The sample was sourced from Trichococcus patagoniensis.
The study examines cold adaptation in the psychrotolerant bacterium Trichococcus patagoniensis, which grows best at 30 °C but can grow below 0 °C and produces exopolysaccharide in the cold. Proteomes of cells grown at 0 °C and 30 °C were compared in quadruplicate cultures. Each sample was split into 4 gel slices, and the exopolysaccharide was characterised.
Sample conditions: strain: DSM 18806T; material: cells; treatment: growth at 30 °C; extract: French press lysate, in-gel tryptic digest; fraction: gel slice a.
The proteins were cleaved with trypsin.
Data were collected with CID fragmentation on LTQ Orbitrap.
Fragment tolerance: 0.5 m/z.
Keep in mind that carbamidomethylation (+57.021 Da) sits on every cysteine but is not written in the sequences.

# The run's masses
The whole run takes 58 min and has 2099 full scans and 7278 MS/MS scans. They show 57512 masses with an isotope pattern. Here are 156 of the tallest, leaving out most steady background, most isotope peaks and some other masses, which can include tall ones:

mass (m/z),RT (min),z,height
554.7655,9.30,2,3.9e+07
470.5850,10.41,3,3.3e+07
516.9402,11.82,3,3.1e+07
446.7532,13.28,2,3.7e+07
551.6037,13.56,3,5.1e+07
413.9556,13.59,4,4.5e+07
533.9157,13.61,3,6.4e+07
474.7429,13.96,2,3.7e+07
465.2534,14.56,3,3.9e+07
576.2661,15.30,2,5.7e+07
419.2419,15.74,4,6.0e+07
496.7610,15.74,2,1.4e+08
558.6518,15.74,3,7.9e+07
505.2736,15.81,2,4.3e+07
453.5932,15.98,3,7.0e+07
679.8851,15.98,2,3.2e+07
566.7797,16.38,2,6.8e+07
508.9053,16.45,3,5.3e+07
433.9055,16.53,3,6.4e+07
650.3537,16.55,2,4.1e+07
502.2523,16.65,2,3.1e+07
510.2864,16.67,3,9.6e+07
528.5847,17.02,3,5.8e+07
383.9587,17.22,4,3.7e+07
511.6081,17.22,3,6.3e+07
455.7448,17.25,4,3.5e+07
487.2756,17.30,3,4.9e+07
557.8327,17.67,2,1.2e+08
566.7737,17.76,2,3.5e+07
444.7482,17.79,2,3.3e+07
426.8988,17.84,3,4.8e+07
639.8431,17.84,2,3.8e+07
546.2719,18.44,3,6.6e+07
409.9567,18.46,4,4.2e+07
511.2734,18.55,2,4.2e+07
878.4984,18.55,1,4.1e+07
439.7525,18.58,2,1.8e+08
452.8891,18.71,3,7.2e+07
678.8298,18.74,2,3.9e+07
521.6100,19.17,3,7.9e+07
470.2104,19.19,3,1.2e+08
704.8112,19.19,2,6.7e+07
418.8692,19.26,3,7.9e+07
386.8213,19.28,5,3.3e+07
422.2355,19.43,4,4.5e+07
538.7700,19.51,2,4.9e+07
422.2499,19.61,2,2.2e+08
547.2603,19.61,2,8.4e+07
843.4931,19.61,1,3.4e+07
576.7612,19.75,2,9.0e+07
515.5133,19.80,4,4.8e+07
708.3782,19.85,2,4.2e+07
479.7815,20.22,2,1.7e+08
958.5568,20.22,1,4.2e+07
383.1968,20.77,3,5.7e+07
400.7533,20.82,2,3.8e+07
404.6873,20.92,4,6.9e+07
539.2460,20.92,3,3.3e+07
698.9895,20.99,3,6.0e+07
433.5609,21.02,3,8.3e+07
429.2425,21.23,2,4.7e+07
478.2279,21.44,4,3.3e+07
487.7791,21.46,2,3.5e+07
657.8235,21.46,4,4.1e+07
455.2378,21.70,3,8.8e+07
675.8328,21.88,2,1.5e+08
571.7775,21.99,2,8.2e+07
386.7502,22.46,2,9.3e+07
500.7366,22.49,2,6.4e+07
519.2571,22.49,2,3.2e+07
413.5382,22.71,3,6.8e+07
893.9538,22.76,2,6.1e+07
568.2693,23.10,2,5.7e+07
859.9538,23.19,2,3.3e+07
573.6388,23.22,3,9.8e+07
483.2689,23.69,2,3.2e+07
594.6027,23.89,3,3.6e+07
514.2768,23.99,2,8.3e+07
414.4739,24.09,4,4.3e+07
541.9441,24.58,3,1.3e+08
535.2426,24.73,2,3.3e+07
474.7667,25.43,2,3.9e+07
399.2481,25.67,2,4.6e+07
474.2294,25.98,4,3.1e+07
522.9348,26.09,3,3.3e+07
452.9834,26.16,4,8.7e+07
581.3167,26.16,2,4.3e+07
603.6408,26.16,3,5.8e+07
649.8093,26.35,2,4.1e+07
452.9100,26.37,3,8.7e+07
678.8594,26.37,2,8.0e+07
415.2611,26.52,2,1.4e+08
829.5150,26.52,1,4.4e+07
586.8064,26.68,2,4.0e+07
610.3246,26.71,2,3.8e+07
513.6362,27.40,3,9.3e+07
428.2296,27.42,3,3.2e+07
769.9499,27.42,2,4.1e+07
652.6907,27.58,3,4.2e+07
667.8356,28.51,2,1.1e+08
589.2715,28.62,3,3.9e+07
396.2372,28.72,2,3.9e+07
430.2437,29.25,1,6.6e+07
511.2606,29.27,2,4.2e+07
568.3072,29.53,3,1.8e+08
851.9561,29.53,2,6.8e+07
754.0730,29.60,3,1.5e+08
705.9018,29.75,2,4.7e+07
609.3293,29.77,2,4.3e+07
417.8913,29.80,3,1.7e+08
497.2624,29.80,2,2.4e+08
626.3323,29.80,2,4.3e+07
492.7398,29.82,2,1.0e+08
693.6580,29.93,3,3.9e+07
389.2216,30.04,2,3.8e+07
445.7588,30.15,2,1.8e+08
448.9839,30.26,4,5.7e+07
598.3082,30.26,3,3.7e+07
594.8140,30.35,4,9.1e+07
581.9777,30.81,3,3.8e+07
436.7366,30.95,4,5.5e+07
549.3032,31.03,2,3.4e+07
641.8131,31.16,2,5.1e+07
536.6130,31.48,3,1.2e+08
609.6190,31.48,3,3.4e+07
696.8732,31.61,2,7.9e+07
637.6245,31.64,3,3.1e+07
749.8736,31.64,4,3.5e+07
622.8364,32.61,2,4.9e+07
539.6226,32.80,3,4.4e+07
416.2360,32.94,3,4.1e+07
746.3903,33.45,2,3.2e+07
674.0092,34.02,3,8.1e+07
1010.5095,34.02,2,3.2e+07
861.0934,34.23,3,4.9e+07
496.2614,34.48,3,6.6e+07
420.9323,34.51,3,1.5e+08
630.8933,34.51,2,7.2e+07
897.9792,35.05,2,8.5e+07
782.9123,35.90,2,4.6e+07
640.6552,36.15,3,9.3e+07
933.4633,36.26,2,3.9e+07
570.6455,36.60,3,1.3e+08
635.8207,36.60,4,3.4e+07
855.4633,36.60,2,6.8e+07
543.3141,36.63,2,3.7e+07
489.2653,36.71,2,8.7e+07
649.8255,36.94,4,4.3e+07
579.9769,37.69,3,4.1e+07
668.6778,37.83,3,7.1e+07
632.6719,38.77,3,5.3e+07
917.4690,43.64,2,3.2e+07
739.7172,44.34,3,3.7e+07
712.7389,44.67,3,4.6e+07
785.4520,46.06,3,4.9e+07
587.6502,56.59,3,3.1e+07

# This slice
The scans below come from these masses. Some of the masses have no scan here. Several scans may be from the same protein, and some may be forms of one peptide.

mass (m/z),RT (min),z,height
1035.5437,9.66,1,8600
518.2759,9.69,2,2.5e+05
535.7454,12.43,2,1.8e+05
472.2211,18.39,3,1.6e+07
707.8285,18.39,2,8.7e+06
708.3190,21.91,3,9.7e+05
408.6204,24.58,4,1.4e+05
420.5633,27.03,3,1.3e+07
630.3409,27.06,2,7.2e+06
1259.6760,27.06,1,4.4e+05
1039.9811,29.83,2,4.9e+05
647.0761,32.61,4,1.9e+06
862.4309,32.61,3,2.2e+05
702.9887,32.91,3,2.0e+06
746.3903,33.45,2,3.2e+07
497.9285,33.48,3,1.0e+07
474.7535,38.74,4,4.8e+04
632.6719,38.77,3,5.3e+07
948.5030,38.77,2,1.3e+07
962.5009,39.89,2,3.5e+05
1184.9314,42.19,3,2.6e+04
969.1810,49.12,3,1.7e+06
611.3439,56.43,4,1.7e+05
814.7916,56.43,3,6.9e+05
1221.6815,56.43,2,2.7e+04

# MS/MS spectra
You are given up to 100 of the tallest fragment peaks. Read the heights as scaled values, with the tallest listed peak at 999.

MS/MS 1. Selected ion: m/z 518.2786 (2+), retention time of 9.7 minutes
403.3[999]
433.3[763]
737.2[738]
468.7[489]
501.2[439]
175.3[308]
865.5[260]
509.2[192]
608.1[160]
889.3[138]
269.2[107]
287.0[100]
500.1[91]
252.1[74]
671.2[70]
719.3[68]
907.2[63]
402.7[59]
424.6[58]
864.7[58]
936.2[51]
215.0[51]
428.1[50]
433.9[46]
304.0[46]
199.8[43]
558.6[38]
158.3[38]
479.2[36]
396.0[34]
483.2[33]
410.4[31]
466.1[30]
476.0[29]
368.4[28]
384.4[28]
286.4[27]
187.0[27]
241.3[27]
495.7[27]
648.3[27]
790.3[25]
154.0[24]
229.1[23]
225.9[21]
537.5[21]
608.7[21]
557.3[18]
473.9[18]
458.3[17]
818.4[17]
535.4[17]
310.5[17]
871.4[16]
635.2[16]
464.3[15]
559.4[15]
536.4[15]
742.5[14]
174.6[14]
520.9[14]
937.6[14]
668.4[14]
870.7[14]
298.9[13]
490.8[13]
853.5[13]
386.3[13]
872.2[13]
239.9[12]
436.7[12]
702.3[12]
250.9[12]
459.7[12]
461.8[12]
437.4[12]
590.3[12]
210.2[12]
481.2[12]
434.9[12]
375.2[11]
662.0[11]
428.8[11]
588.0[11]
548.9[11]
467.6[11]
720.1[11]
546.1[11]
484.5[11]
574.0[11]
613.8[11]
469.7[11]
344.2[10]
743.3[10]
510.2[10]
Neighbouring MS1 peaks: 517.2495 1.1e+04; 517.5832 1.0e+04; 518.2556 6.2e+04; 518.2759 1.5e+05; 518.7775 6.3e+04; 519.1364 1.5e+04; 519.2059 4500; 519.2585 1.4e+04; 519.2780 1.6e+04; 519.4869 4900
Candidates, best first:
1) VAKEENFAK | very strong
From: Pyruvate kinase (C8U37_10753, A0A2T5ILI6)
Assigned peaks:
479.2  y4
608.1  y5
737.2  y6
865.5  y7
433.3  y7++
936.2  y8
468.7  y8++
428.1  b4
671.2  b6
889.3  b8
719.3  y6-H2O
509.2  precursor-H2O++
720.1  y6-H2O isotope

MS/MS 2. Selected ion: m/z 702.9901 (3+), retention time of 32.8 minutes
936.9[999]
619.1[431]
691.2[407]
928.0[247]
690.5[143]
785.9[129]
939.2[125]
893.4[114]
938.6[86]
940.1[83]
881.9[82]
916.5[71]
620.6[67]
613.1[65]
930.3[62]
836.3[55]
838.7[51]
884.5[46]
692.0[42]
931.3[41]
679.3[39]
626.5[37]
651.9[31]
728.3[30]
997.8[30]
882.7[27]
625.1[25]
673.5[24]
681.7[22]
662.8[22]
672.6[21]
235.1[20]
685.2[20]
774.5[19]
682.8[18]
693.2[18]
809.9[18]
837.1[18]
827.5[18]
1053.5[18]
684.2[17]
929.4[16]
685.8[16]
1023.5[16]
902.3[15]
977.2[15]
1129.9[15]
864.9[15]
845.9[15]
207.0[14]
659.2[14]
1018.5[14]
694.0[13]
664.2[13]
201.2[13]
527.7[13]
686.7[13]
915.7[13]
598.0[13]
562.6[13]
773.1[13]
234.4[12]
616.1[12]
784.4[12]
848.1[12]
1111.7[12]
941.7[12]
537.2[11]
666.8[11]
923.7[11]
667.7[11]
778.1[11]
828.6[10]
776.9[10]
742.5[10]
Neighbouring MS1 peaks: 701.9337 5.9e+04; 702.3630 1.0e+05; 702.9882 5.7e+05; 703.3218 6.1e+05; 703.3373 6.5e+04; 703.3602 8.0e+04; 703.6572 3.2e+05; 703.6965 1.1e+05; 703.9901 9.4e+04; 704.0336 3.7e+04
Candidates, best first:
1) AYSNTDMAEAIGQS[Formyl]VGHTAR | weak
2) AYSNTDMAEAIGQSVGHT[Formyl]AR | very weak
From: Pyruvate kinase (C8U37_10753, A0A2T5ILI6), if the peptide is right
Assigned peaks under the best match:
662.8  y13++
728.3  y14++
785.9  y15++
893.4  y17++
936.9  y18++
625.1  y18+++
235.1  b2
613.1  b12++
884.5  y17-H2O++
928.0  y18-H2O++
619.1  y18-H2O+++ or y12-NH3++

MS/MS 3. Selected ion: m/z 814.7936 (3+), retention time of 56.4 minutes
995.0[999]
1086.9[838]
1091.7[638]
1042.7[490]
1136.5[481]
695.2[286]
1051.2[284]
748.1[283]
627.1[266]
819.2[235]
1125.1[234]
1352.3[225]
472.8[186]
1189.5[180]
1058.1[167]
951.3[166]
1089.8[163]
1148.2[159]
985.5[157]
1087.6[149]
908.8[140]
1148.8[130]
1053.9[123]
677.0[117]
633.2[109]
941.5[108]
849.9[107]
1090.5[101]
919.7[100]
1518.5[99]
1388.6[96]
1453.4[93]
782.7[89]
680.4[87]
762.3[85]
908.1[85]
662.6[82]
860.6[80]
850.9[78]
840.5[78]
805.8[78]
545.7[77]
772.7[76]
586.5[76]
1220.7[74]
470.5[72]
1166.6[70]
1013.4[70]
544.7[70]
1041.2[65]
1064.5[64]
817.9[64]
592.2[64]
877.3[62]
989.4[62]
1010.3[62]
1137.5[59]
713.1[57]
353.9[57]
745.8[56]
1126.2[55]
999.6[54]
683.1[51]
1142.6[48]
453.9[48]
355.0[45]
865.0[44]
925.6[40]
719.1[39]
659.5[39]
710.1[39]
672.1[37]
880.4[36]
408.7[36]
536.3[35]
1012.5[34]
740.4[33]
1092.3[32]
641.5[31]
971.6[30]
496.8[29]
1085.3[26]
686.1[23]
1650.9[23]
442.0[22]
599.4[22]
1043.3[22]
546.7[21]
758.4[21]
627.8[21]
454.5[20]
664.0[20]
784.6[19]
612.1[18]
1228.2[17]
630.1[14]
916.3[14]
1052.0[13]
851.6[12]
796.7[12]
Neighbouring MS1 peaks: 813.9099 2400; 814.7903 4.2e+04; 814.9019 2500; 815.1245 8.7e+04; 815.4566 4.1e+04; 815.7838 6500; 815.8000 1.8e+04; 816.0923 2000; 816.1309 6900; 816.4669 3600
Candidates, best first:
1) AVVALSAEEAIAKVTEDCILVLK | very strong
From: Pyruvate kinase (C8U37_10753, A0A2T5ILI6)
Assigned peaks:
860.6  y7
989.4  y8
1090.5  y9
545.7  y9++
1189.5  y10
659.5  y11++
1388.6  y12
951.3  y17++
995.0  y18++
1051.2  y19++
1086.9  y20++
1136.5  y21++
941.5  b10
627.1  b13++
677.0  b14++
849.9  b17++
1042.7  b20++
1091.7  b21++
1148.8  b22++

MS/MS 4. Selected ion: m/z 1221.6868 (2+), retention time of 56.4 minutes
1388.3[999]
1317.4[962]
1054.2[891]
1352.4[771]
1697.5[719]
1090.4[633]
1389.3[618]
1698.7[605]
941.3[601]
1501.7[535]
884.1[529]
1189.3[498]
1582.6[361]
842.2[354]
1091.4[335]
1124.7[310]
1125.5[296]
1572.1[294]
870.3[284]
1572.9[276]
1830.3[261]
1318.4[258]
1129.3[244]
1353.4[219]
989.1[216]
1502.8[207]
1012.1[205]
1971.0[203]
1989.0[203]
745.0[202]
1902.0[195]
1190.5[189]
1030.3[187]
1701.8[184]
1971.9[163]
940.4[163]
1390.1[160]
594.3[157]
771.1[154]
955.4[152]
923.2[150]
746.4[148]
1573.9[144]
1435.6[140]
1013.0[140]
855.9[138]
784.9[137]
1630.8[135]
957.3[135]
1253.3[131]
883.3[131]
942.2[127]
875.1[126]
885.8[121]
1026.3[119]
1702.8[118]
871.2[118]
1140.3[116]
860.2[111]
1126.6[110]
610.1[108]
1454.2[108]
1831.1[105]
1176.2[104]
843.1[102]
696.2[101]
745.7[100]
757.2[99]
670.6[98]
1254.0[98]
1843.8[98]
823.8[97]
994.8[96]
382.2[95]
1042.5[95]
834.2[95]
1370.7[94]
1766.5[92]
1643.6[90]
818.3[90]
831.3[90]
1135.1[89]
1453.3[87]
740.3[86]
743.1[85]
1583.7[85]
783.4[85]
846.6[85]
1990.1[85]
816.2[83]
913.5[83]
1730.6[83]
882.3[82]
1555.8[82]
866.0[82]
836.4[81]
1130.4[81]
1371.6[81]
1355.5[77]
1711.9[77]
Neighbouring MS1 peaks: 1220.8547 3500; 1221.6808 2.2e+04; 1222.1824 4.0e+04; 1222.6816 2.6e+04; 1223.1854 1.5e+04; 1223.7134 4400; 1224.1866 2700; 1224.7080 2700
Same neutral mass as scan 3, at another charge and at about the same time. Shared peaks include that scan's b10, y7, y8, y9, y10, y12 and y18++.
Candidates, best first:
1) AVVALSAEEAIAKVTEDCILVLK | very strong
From: Pyruvate kinase (C8U37_10753, A0A2T5ILI6)
Assigned peaks:
745.0  y6
860.2  y7
989.1  y8
1090.4  y9
1189.3  y10
1317.4  y11
1388.3  y12
1501.7  y13
1701.8  y15
1902.0  y17
1989.0  y18
994.8  y18++
870.3  b9
941.3  b10
1054.2  b11
1125.5  b12
1253.3  b13
1352.4  b14
1582.6  b16
1697.5  b17
923.2  b10-H2O
1435.6  b15-H2O
1042.5  b20++ or y19-H2O++
871.2  b9 isotope
942.2  b10 isotope
1091.4  y9 isotope
1126.6  b12 isotope
1318.4  y11 isotope
1353.4  b14 isotope
1389.3  y12 isotope
1502.8  y13 isotope
1583.7  b16 isotope
1702.8  y15 isotope
1990.1  y18 isotope

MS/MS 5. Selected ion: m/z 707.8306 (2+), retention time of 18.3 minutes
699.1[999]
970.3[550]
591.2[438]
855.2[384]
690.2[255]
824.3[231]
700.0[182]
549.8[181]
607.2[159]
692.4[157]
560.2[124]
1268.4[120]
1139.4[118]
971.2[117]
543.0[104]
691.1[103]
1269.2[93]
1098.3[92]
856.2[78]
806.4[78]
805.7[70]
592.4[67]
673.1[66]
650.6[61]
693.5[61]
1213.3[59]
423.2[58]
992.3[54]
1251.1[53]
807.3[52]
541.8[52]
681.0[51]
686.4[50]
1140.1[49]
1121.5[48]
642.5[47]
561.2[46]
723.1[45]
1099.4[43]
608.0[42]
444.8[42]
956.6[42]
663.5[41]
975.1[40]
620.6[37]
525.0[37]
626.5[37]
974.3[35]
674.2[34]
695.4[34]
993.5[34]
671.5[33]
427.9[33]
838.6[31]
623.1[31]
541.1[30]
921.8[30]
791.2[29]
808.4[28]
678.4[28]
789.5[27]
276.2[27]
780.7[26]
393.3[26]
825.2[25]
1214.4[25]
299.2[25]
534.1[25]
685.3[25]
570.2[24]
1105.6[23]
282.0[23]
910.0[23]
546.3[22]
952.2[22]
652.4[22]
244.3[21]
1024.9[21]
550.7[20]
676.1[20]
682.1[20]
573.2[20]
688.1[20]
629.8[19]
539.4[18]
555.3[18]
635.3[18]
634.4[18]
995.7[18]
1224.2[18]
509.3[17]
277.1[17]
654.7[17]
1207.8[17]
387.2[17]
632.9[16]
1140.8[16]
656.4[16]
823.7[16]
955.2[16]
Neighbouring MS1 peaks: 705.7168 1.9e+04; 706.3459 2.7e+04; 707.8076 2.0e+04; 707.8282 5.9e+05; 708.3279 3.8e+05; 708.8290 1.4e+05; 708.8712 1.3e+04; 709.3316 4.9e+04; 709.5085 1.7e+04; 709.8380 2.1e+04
Candidates, best first:
1) NSDKDYTPAFEK | very strong
From: Pyruvate kinase (C8U37_10753, A0A2T5ILI6)
Assigned peaks:
423.2  y3
591.2  y5
692.4  y6
855.2  y7
970.3  y8
1098.3  y9
549.8  y9++
607.2  y10++
560.2  b5
824.3  b7
992.3  b9
1139.4  b10
1268.4  b11
543.0  b5-NH3
974.3  b9-H2O
699.1  precursor-H2O++
561.2  b5 isotope
592.4  y5 isotope
693.5  y6 isotope
825.2  b7 isotope
856.2  y7 isotope
971.2  y8 isotope
993.5  b9 isotope
1099.4  y9 isotope
1269.2  b11 isotope

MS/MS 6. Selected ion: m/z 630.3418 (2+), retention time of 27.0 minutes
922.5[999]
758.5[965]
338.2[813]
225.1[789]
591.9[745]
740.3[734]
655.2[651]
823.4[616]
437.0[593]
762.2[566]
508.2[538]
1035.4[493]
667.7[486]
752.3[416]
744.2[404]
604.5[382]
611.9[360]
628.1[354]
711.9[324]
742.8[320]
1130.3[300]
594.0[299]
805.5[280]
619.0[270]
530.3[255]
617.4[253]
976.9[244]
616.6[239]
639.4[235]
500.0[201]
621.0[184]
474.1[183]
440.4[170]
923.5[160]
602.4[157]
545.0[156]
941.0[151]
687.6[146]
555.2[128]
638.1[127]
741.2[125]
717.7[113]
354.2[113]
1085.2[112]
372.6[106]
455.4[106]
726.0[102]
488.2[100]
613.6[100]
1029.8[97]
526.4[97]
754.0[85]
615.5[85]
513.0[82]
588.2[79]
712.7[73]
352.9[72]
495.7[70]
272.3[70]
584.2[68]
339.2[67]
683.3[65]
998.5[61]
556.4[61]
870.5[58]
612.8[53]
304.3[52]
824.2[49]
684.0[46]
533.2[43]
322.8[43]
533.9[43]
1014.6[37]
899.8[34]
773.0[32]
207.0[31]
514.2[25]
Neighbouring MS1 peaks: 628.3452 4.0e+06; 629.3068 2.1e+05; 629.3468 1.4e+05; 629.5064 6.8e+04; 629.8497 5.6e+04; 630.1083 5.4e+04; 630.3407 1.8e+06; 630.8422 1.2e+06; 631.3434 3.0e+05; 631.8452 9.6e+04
Candidates, best first:
1) SHIVAITFSER | very strong
From: Pyruvate kinase (C8U37_10753, A0A2T5ILI6)
Assigned peaks:
304.3  y2
639.4  y5
752.3  y6
823.4  y7
922.5  y8
1035.4  y9
225.1  b2
338.2  b3
437.0  b4
508.2  b5
207.0  b2-H2O
824.2  y7 isotope
923.5  y8 isotope

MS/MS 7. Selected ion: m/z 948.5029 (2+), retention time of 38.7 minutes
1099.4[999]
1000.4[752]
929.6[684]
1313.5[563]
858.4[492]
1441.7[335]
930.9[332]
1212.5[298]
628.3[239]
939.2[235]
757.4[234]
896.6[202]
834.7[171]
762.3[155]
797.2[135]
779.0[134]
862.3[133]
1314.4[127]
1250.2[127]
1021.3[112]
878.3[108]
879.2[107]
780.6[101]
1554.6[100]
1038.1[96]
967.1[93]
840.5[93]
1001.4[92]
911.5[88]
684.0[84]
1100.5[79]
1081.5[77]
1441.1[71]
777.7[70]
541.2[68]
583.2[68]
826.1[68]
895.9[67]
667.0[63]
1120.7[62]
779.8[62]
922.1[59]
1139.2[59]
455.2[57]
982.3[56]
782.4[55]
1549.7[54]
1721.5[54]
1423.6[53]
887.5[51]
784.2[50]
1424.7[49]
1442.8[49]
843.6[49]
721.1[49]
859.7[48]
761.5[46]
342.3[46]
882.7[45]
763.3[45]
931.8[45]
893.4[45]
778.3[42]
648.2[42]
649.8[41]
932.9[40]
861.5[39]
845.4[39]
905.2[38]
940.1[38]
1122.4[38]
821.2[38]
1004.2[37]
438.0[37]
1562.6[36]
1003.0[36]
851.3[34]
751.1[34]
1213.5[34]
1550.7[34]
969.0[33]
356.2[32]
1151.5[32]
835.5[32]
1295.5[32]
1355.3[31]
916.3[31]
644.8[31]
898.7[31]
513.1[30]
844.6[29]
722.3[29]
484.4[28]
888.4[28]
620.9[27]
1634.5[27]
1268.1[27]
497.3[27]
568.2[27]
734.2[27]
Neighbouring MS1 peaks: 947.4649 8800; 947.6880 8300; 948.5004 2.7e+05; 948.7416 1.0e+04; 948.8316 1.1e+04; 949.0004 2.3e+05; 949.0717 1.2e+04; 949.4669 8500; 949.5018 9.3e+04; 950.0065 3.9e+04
Candidates, best first:
1) NLNIQTIVAATESGHTAR | very strong
From: Pyruvate kinase (C8U37_10753, A0A2T5ILI6)
Assigned peaks:
541.2  y5
628.3  y6
757.4  y7
858.4  y8
929.6  y9
1000.4  y10
1099.4  y11
1212.5  y12
1313.5  y13
1441.7  y14
1554.6  y15
834.7  y16++
455.2  b4
583.2  b5
797.2  b7
896.6  b8
1549.7  b15
911.5  y9-H2O
1081.5  y11-H2O
1423.6  y14-H2O
780.6  b7-NH3
878.3  b8-H2O
1021.3  b10-NH3
939.2  precursor-H2O++
1001.4  y10 isotope
1100.5  y11 isotope
1213.5  y12 isotope
1314.4  y13 isotope
1442.8  y14 isotope
1550.7  b15 isotope

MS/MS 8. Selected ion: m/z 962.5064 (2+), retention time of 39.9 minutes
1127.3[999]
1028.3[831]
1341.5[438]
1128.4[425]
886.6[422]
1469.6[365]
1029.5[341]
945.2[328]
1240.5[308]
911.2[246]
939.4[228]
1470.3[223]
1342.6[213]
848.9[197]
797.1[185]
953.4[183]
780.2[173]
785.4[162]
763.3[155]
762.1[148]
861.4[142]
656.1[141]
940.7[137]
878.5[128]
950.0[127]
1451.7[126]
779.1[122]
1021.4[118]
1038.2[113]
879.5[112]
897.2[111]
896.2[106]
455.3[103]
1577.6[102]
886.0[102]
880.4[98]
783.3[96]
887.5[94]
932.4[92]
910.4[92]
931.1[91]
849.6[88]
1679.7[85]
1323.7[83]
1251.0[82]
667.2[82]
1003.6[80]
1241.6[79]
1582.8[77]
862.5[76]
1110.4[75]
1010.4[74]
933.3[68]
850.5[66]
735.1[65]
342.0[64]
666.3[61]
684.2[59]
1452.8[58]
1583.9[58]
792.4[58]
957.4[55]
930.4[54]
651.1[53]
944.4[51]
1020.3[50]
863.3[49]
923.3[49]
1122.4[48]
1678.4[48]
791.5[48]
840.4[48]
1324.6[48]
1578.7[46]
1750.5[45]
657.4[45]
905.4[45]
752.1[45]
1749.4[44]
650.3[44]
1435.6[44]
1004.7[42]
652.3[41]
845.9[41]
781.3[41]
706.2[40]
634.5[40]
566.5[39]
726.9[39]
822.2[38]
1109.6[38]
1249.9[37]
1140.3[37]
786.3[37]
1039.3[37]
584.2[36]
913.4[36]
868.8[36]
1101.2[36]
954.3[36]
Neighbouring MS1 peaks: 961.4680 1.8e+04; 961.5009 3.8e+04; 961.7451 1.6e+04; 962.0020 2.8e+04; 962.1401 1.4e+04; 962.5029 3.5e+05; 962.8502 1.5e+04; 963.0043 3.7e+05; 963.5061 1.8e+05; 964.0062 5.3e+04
Compared with scan 7, this peptide measures about 28.01 Da heavier. The peaks in common include that scan's b4. Moved by the same mass: that scan's b15 to 1577.6, y6 to 656.1, y7 to 785.4, y10 to 1028.3, y11 to 1127.3.
Candidates, best first:
1) NLNIQTIVAATES[Formyl]GHTAR | moderate
2) NLNIQTIVAATESGHT[Formyl]AR | very weak
From: Pyruvate kinase (C8U37_10753, A0A2T5ILI6)
Assigned peaks under the best match:
656.1  y6
785.4  y7
1028.3  y10
1127.3  y11
1240.5  y12
1341.5  y13
1469.6  y14
1582.8  y15
848.9  y16++
905.4  y17++
342.0  b3
455.3  b4
684.2  b6
1577.6  b15
1110.4  y11-NH3
1451.7  y14-H2O
1679.7  y16-NH3
666.3  b6-H2O
667.2  b6-NH3
780.2  b7-NH3
1021.4  b10-NH3
1122.4  b11-NH3
953.4  precursor-H2O++
781.3  b7-NH3 isotope
786.3  y7 isotope
1029.5  y10 isotope
1128.4  y11 isotope
1241.6  y12 isotope
1342.6  y13 isotope
1452.8  y14-H2O isotope
1578.7  b15 isotope
1583.9  y15 isotope

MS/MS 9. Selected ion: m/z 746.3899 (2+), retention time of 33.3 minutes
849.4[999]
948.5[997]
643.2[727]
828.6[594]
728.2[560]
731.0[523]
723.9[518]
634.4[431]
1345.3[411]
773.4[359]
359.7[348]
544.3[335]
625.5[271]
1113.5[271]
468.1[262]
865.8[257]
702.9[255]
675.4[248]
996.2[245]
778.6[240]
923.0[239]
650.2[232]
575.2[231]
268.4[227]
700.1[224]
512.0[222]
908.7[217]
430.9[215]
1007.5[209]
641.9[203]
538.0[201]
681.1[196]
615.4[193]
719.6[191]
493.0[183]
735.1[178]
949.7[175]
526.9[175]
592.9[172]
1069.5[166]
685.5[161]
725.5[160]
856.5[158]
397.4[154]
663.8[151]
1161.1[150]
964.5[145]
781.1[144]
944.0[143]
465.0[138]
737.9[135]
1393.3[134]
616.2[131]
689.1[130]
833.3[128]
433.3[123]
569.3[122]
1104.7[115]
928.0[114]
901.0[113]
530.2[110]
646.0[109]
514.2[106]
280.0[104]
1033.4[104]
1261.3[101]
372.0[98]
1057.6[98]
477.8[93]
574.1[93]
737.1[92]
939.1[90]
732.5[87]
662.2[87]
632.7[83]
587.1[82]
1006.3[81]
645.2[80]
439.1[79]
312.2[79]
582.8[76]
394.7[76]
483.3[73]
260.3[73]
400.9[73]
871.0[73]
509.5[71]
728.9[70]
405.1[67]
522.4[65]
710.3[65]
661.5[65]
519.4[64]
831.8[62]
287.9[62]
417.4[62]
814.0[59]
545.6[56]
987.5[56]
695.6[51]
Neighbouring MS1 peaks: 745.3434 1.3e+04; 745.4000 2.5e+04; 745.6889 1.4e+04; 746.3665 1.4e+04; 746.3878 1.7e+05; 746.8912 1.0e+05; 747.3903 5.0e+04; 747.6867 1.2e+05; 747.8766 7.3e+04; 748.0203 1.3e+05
Candidates, best first:
1) TEEAIVGQDAFALK | very strong
From: Pyruvate kinase (C8U37_10753, A0A2T5ILI6)
Assigned peaks:
260.3  y2
849.4  y8
948.5  y9
544.3  b5
643.2  b6
700.1  b7
522.4  y10-H2O++

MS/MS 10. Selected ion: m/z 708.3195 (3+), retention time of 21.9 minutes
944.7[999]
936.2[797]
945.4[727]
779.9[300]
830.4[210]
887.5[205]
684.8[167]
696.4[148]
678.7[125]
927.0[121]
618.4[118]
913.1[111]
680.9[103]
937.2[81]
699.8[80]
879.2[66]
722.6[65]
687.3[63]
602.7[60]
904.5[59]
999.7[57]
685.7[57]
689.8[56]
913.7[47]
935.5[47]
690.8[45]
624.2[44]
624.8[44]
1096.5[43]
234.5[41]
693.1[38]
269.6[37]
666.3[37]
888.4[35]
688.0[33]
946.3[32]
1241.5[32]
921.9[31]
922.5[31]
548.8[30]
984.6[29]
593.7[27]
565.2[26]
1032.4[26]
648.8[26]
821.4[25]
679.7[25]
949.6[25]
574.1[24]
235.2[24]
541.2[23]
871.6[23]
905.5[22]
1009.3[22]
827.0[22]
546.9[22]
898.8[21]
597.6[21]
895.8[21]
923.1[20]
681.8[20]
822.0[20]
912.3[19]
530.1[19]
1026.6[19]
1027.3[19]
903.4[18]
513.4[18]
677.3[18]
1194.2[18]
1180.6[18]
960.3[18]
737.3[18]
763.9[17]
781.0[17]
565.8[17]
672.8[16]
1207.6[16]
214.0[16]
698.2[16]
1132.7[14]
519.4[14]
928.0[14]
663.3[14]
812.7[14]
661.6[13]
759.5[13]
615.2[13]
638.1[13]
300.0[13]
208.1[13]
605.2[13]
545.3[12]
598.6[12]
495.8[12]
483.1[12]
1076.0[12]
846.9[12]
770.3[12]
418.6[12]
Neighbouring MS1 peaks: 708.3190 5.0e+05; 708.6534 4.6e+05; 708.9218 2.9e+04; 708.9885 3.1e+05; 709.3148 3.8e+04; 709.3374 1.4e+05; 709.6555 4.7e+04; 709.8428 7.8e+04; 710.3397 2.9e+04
Candidates, best first:
1) AYS[Formyl]NTDM[Oxidation]AEAIGQSVGHTAR | strong
From: Pyruvate kinase (C8U37_10753, A0A2T5ILI6)
Assigned peaks:
1096.5  y11
548.8  y11++
648.8  y13++
722.6  y14++
779.9  y15++
830.4  y16++
887.5  y17++
944.7  y18++
684.8  y19+++
235.2  b2
565.2  b5
678.7  y19-H2O+++
1009.3  b9-H2O

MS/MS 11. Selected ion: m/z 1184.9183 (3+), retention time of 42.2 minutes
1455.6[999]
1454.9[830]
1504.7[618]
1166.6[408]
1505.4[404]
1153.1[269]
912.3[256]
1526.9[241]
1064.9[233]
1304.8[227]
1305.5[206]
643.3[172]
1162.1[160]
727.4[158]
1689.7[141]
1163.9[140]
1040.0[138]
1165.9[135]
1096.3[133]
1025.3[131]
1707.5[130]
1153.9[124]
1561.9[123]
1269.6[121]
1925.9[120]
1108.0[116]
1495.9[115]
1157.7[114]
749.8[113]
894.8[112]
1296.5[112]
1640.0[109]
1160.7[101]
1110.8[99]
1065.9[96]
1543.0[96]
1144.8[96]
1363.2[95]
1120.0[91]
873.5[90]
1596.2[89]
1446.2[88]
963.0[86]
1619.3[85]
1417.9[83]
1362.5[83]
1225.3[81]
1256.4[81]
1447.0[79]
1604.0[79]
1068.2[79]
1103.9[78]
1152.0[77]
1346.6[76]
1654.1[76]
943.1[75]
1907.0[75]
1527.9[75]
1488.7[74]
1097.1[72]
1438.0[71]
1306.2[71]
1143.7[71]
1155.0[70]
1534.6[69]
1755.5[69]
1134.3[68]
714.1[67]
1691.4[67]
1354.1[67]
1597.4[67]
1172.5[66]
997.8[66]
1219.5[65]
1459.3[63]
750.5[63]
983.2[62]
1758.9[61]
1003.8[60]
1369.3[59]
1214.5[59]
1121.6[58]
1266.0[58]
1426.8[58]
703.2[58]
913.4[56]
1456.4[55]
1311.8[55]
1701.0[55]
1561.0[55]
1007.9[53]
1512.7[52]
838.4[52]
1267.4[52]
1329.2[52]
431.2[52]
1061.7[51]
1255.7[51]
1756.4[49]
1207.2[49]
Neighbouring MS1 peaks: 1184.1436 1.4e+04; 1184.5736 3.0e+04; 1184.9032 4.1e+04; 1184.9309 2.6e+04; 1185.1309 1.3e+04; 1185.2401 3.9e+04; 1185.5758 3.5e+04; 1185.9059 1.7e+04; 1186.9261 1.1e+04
Candidates, best first:
1) TEEAIVGQDAFALKAYSNTDMAEAIGQSVGHTAR picked at isotope +1 | moderate
2) TEEAIVGQ[Deamidated]DAFALKAYSNTDMAEAIGQSVGHTAR | very weak
From: Pyruvate kinase (C8U37_10753, A0A2T5ILI6)
Assigned peaks under the best match:
727.4  y7
912.3  y9
1025.3  y10
1096.3  y11
1225.3  y12
1296.5  y13
714.1  y14++
1040.0  y20++
1103.9  y21++
1160.7  y22++
1269.6  y24++
1304.8  y25++
1362.5  y26++
1426.8  y27++
1454.9  y28++
1504.7  y29++
1064.9  y31+++
1108.0  y32+++
643.3  b6
943.1  b9
1707.5  b16
1163.9  b22++
1534.6  b30++
1446.2  y28-H2O++
1120.0  b21-NH3++ or b21-H2O++
1689.7  b16-H2O or b33++
913.4  y9 isotope
1097.1  y11 isotope

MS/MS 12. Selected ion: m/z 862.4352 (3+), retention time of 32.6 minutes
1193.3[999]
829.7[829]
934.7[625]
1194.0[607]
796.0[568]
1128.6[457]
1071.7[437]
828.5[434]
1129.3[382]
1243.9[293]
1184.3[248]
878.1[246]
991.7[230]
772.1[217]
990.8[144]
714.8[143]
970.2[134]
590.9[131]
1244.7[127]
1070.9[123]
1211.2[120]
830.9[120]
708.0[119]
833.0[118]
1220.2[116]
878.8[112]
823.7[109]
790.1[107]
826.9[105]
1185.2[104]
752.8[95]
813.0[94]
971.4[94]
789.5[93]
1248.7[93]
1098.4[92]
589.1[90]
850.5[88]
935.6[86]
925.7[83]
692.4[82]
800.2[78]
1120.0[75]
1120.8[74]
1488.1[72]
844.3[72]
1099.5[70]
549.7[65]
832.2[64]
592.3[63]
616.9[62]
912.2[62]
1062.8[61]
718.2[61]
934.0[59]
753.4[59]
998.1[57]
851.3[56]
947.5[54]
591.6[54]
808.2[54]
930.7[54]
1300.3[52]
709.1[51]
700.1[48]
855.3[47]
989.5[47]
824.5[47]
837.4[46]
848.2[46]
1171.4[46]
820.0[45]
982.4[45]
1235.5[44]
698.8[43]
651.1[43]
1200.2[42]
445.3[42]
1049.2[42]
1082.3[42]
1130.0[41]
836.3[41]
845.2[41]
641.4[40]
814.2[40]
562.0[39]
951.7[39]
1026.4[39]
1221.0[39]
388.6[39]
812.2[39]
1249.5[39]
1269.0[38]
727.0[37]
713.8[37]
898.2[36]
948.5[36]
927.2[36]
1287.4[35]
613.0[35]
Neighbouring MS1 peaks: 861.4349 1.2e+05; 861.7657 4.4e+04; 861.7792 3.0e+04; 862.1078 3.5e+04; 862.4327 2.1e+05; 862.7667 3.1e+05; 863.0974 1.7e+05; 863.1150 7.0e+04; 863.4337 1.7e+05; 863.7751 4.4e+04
Compared with scan 5, this peptide measures about 1170.64 Da heavier. Recurring here: that scan's y5, y8 and y9.
Candidates, best first:
1) VTEDCILVLKNSDKDYTPAFEK | very strong
From: Pyruvate kinase (C8U37_10753, A0A2T5ILI6)
Assigned peaks:
590.9  y5
970.2  y8
1098.4  y9
1300.3  y11
772.1  y13++
828.5  y14++
878.1  y15++
934.7  y16++
990.8  y17++
1070.9  y18++
1128.6  y19++
752.8  y19+++
1193.3  y20++
796.0  y20+++
1243.9  y21++
830.9  b7
1171.4  b10
808.2  b14++
1220.2  b21++
813.0  b7-H2O
912.2  b8-H2O
971.4  y8 isotope
1099.5  y9 isotope

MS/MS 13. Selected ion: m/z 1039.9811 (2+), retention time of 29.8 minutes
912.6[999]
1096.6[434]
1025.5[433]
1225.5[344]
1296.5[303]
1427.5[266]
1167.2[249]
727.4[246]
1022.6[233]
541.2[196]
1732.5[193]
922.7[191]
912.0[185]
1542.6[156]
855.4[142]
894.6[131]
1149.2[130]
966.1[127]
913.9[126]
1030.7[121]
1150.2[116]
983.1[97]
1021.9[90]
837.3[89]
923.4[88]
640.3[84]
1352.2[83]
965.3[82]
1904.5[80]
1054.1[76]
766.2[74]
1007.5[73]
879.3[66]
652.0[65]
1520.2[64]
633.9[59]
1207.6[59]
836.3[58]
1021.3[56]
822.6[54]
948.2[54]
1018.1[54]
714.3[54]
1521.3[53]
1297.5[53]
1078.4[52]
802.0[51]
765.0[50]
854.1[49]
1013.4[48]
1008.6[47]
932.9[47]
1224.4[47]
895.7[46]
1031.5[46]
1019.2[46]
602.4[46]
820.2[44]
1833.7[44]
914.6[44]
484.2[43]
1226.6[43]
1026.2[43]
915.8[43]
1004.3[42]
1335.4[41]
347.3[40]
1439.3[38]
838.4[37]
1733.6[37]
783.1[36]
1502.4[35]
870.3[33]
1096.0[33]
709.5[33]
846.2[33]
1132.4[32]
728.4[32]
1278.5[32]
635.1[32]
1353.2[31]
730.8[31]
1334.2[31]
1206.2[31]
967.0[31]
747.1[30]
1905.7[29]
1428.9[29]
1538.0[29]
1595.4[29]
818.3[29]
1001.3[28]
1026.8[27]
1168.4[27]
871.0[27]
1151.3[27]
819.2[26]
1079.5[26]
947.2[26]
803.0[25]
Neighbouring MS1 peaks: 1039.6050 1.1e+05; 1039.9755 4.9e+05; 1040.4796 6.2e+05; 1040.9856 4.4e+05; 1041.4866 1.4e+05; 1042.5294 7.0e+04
Candidates, best first:
1) AYSNTDMAEAIGQSVGHTAR | very strong
From: Pyruvate kinase (C8U37_10753, A0A2T5ILI6)
Assigned peaks:
347.3  y3
484.2  y4
541.2  y5
640.3  y6
727.4  y7
855.4  y8
912.6  y9
1025.5  y10
1096.6  y11
1225.5  y12
1296.5  y13
1427.5  y14
714.3  y14++
1542.6  y15
922.7  y18++
783.1  b7
854.1  b8
983.1  b9
1167.2  b11
1224.4  b12
1352.2  b13
1732.5  b17
1833.7  b18
1007.5  y10-H2O
1078.4  y11-H2O
1278.5  y13-H2O
913.9  y18-H2O++
766.2  b7-NH3
836.3  b8-H2O
965.3  b9-H2O
966.1  b9-NH3
1149.2  b11-H2O
1335.4  b13-NH3
837.3  b8-NH3 or y8-H2O
1030.7  precursor-H2O++
728.4  y7 isotope
967.0  b9-NH3 isotope
1008.6  y10-H2O isotope
1150.2  b11-H2O isotope
1226.6  y12 isotope
1297.5  y13 isotope
1353.2  b13 isotope
1733.6  b17 isotope

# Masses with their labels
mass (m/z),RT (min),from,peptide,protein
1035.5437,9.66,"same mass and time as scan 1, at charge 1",VAKEENFAK,Pyruvate kinase (A0A2T5ILI6)
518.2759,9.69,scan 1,VAKEENFAK,Pyruvate kinase (A0A2T5ILI6)
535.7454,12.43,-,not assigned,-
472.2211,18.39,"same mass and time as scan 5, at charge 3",NSDKDYTPAFEK,Pyruvate kinase (A0A2T5ILI6)
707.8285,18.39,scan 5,NSDKDYTPAFEK,Pyruvate kinase (A0A2T5ILI6)
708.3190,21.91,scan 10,AYS[Formyl]NTDM[Oxidation]AEAIGQSVGHTAR,Pyruvate kinase (A0A2T5ILI6)
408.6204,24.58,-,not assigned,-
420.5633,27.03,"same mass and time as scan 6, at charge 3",SHIVAITFSER,Pyruvate kinase (A0A2T5ILI6)
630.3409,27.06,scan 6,SHIVAITFSER,Pyruvate kinase (A0A2T5ILI6)
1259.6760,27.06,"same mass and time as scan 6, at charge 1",SHIVAITFSER,Pyruvate kinase (A0A2T5ILI6)
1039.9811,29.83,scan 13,AYSNTDMAEAIGQSVGHTAR,Pyruvate kinase (A0A2T5ILI6)
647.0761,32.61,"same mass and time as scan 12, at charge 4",VTEDCILVLKNSDKDYTPAFEK,Pyruvate kinase (A0A2T5ILI6)
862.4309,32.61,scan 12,VTEDCILVLKNSDKDYTPAFEK,Pyruvate kinase (A0A2T5ILI6)
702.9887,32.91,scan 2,AYSNTDMAEAIGQS[Formyl]VGHTAR (uncertain),"Pyruvate kinase (A0A2T5ILI6), if the peptide is right"
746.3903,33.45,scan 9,TEEAIVGQDAFALK,Pyruvate kinase (A0A2T5ILI6)
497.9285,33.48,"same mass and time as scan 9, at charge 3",TEEAIVGQDAFALK,Pyruvate kinase (A0A2T5ILI6)
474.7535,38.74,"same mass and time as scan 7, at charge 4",NLNIQTIVAATESGHTAR,Pyruvate kinase (A0A2T5ILI6)
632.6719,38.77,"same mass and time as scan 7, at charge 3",NLNIQTIVAATESGHTAR,Pyruvate kinase (A0A2T5ILI6)
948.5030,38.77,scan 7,NLNIQTIVAATESGHTAR,Pyruvate kinase (A0A2T5ILI6)
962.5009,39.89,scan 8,NLNIQTIVAATES[Formyl]GHTAR (site uncertain),Pyruvate kinase (A0A2T5ILI6)
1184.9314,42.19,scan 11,TEEAIVGQDAFALKAYSNTDMAEAIGQSVGHTAR picked at isotope +1 (uncertain),Pyruvate kinase (A0A2T5ILI6)
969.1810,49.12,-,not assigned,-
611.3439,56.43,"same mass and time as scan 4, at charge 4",AVVALSAEEAIAKVTEDCILVLK,Pyruvate kinase (A0A2T5ILI6)
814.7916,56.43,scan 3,AVVALSAEEAIAKVTEDCILVLK,Pyruvate kinase (A0A2T5ILI6)
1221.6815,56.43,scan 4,AVVALSAEEAIAKVTEDCILVLK,Pyruvate kinase (A0A2T5ILI6)

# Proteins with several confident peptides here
- Scans 1, 3, 4, 5, 6, 7, 8, 9, 10, 11, 12 and 13: 9 peptides of Pyruvate kinase (C8U37_10753, A0A2T5ILI6). These scans cover residues 335-386, 395-405, 437-445 and 491-525 of its 585 residues. Scan 2 may belong here too.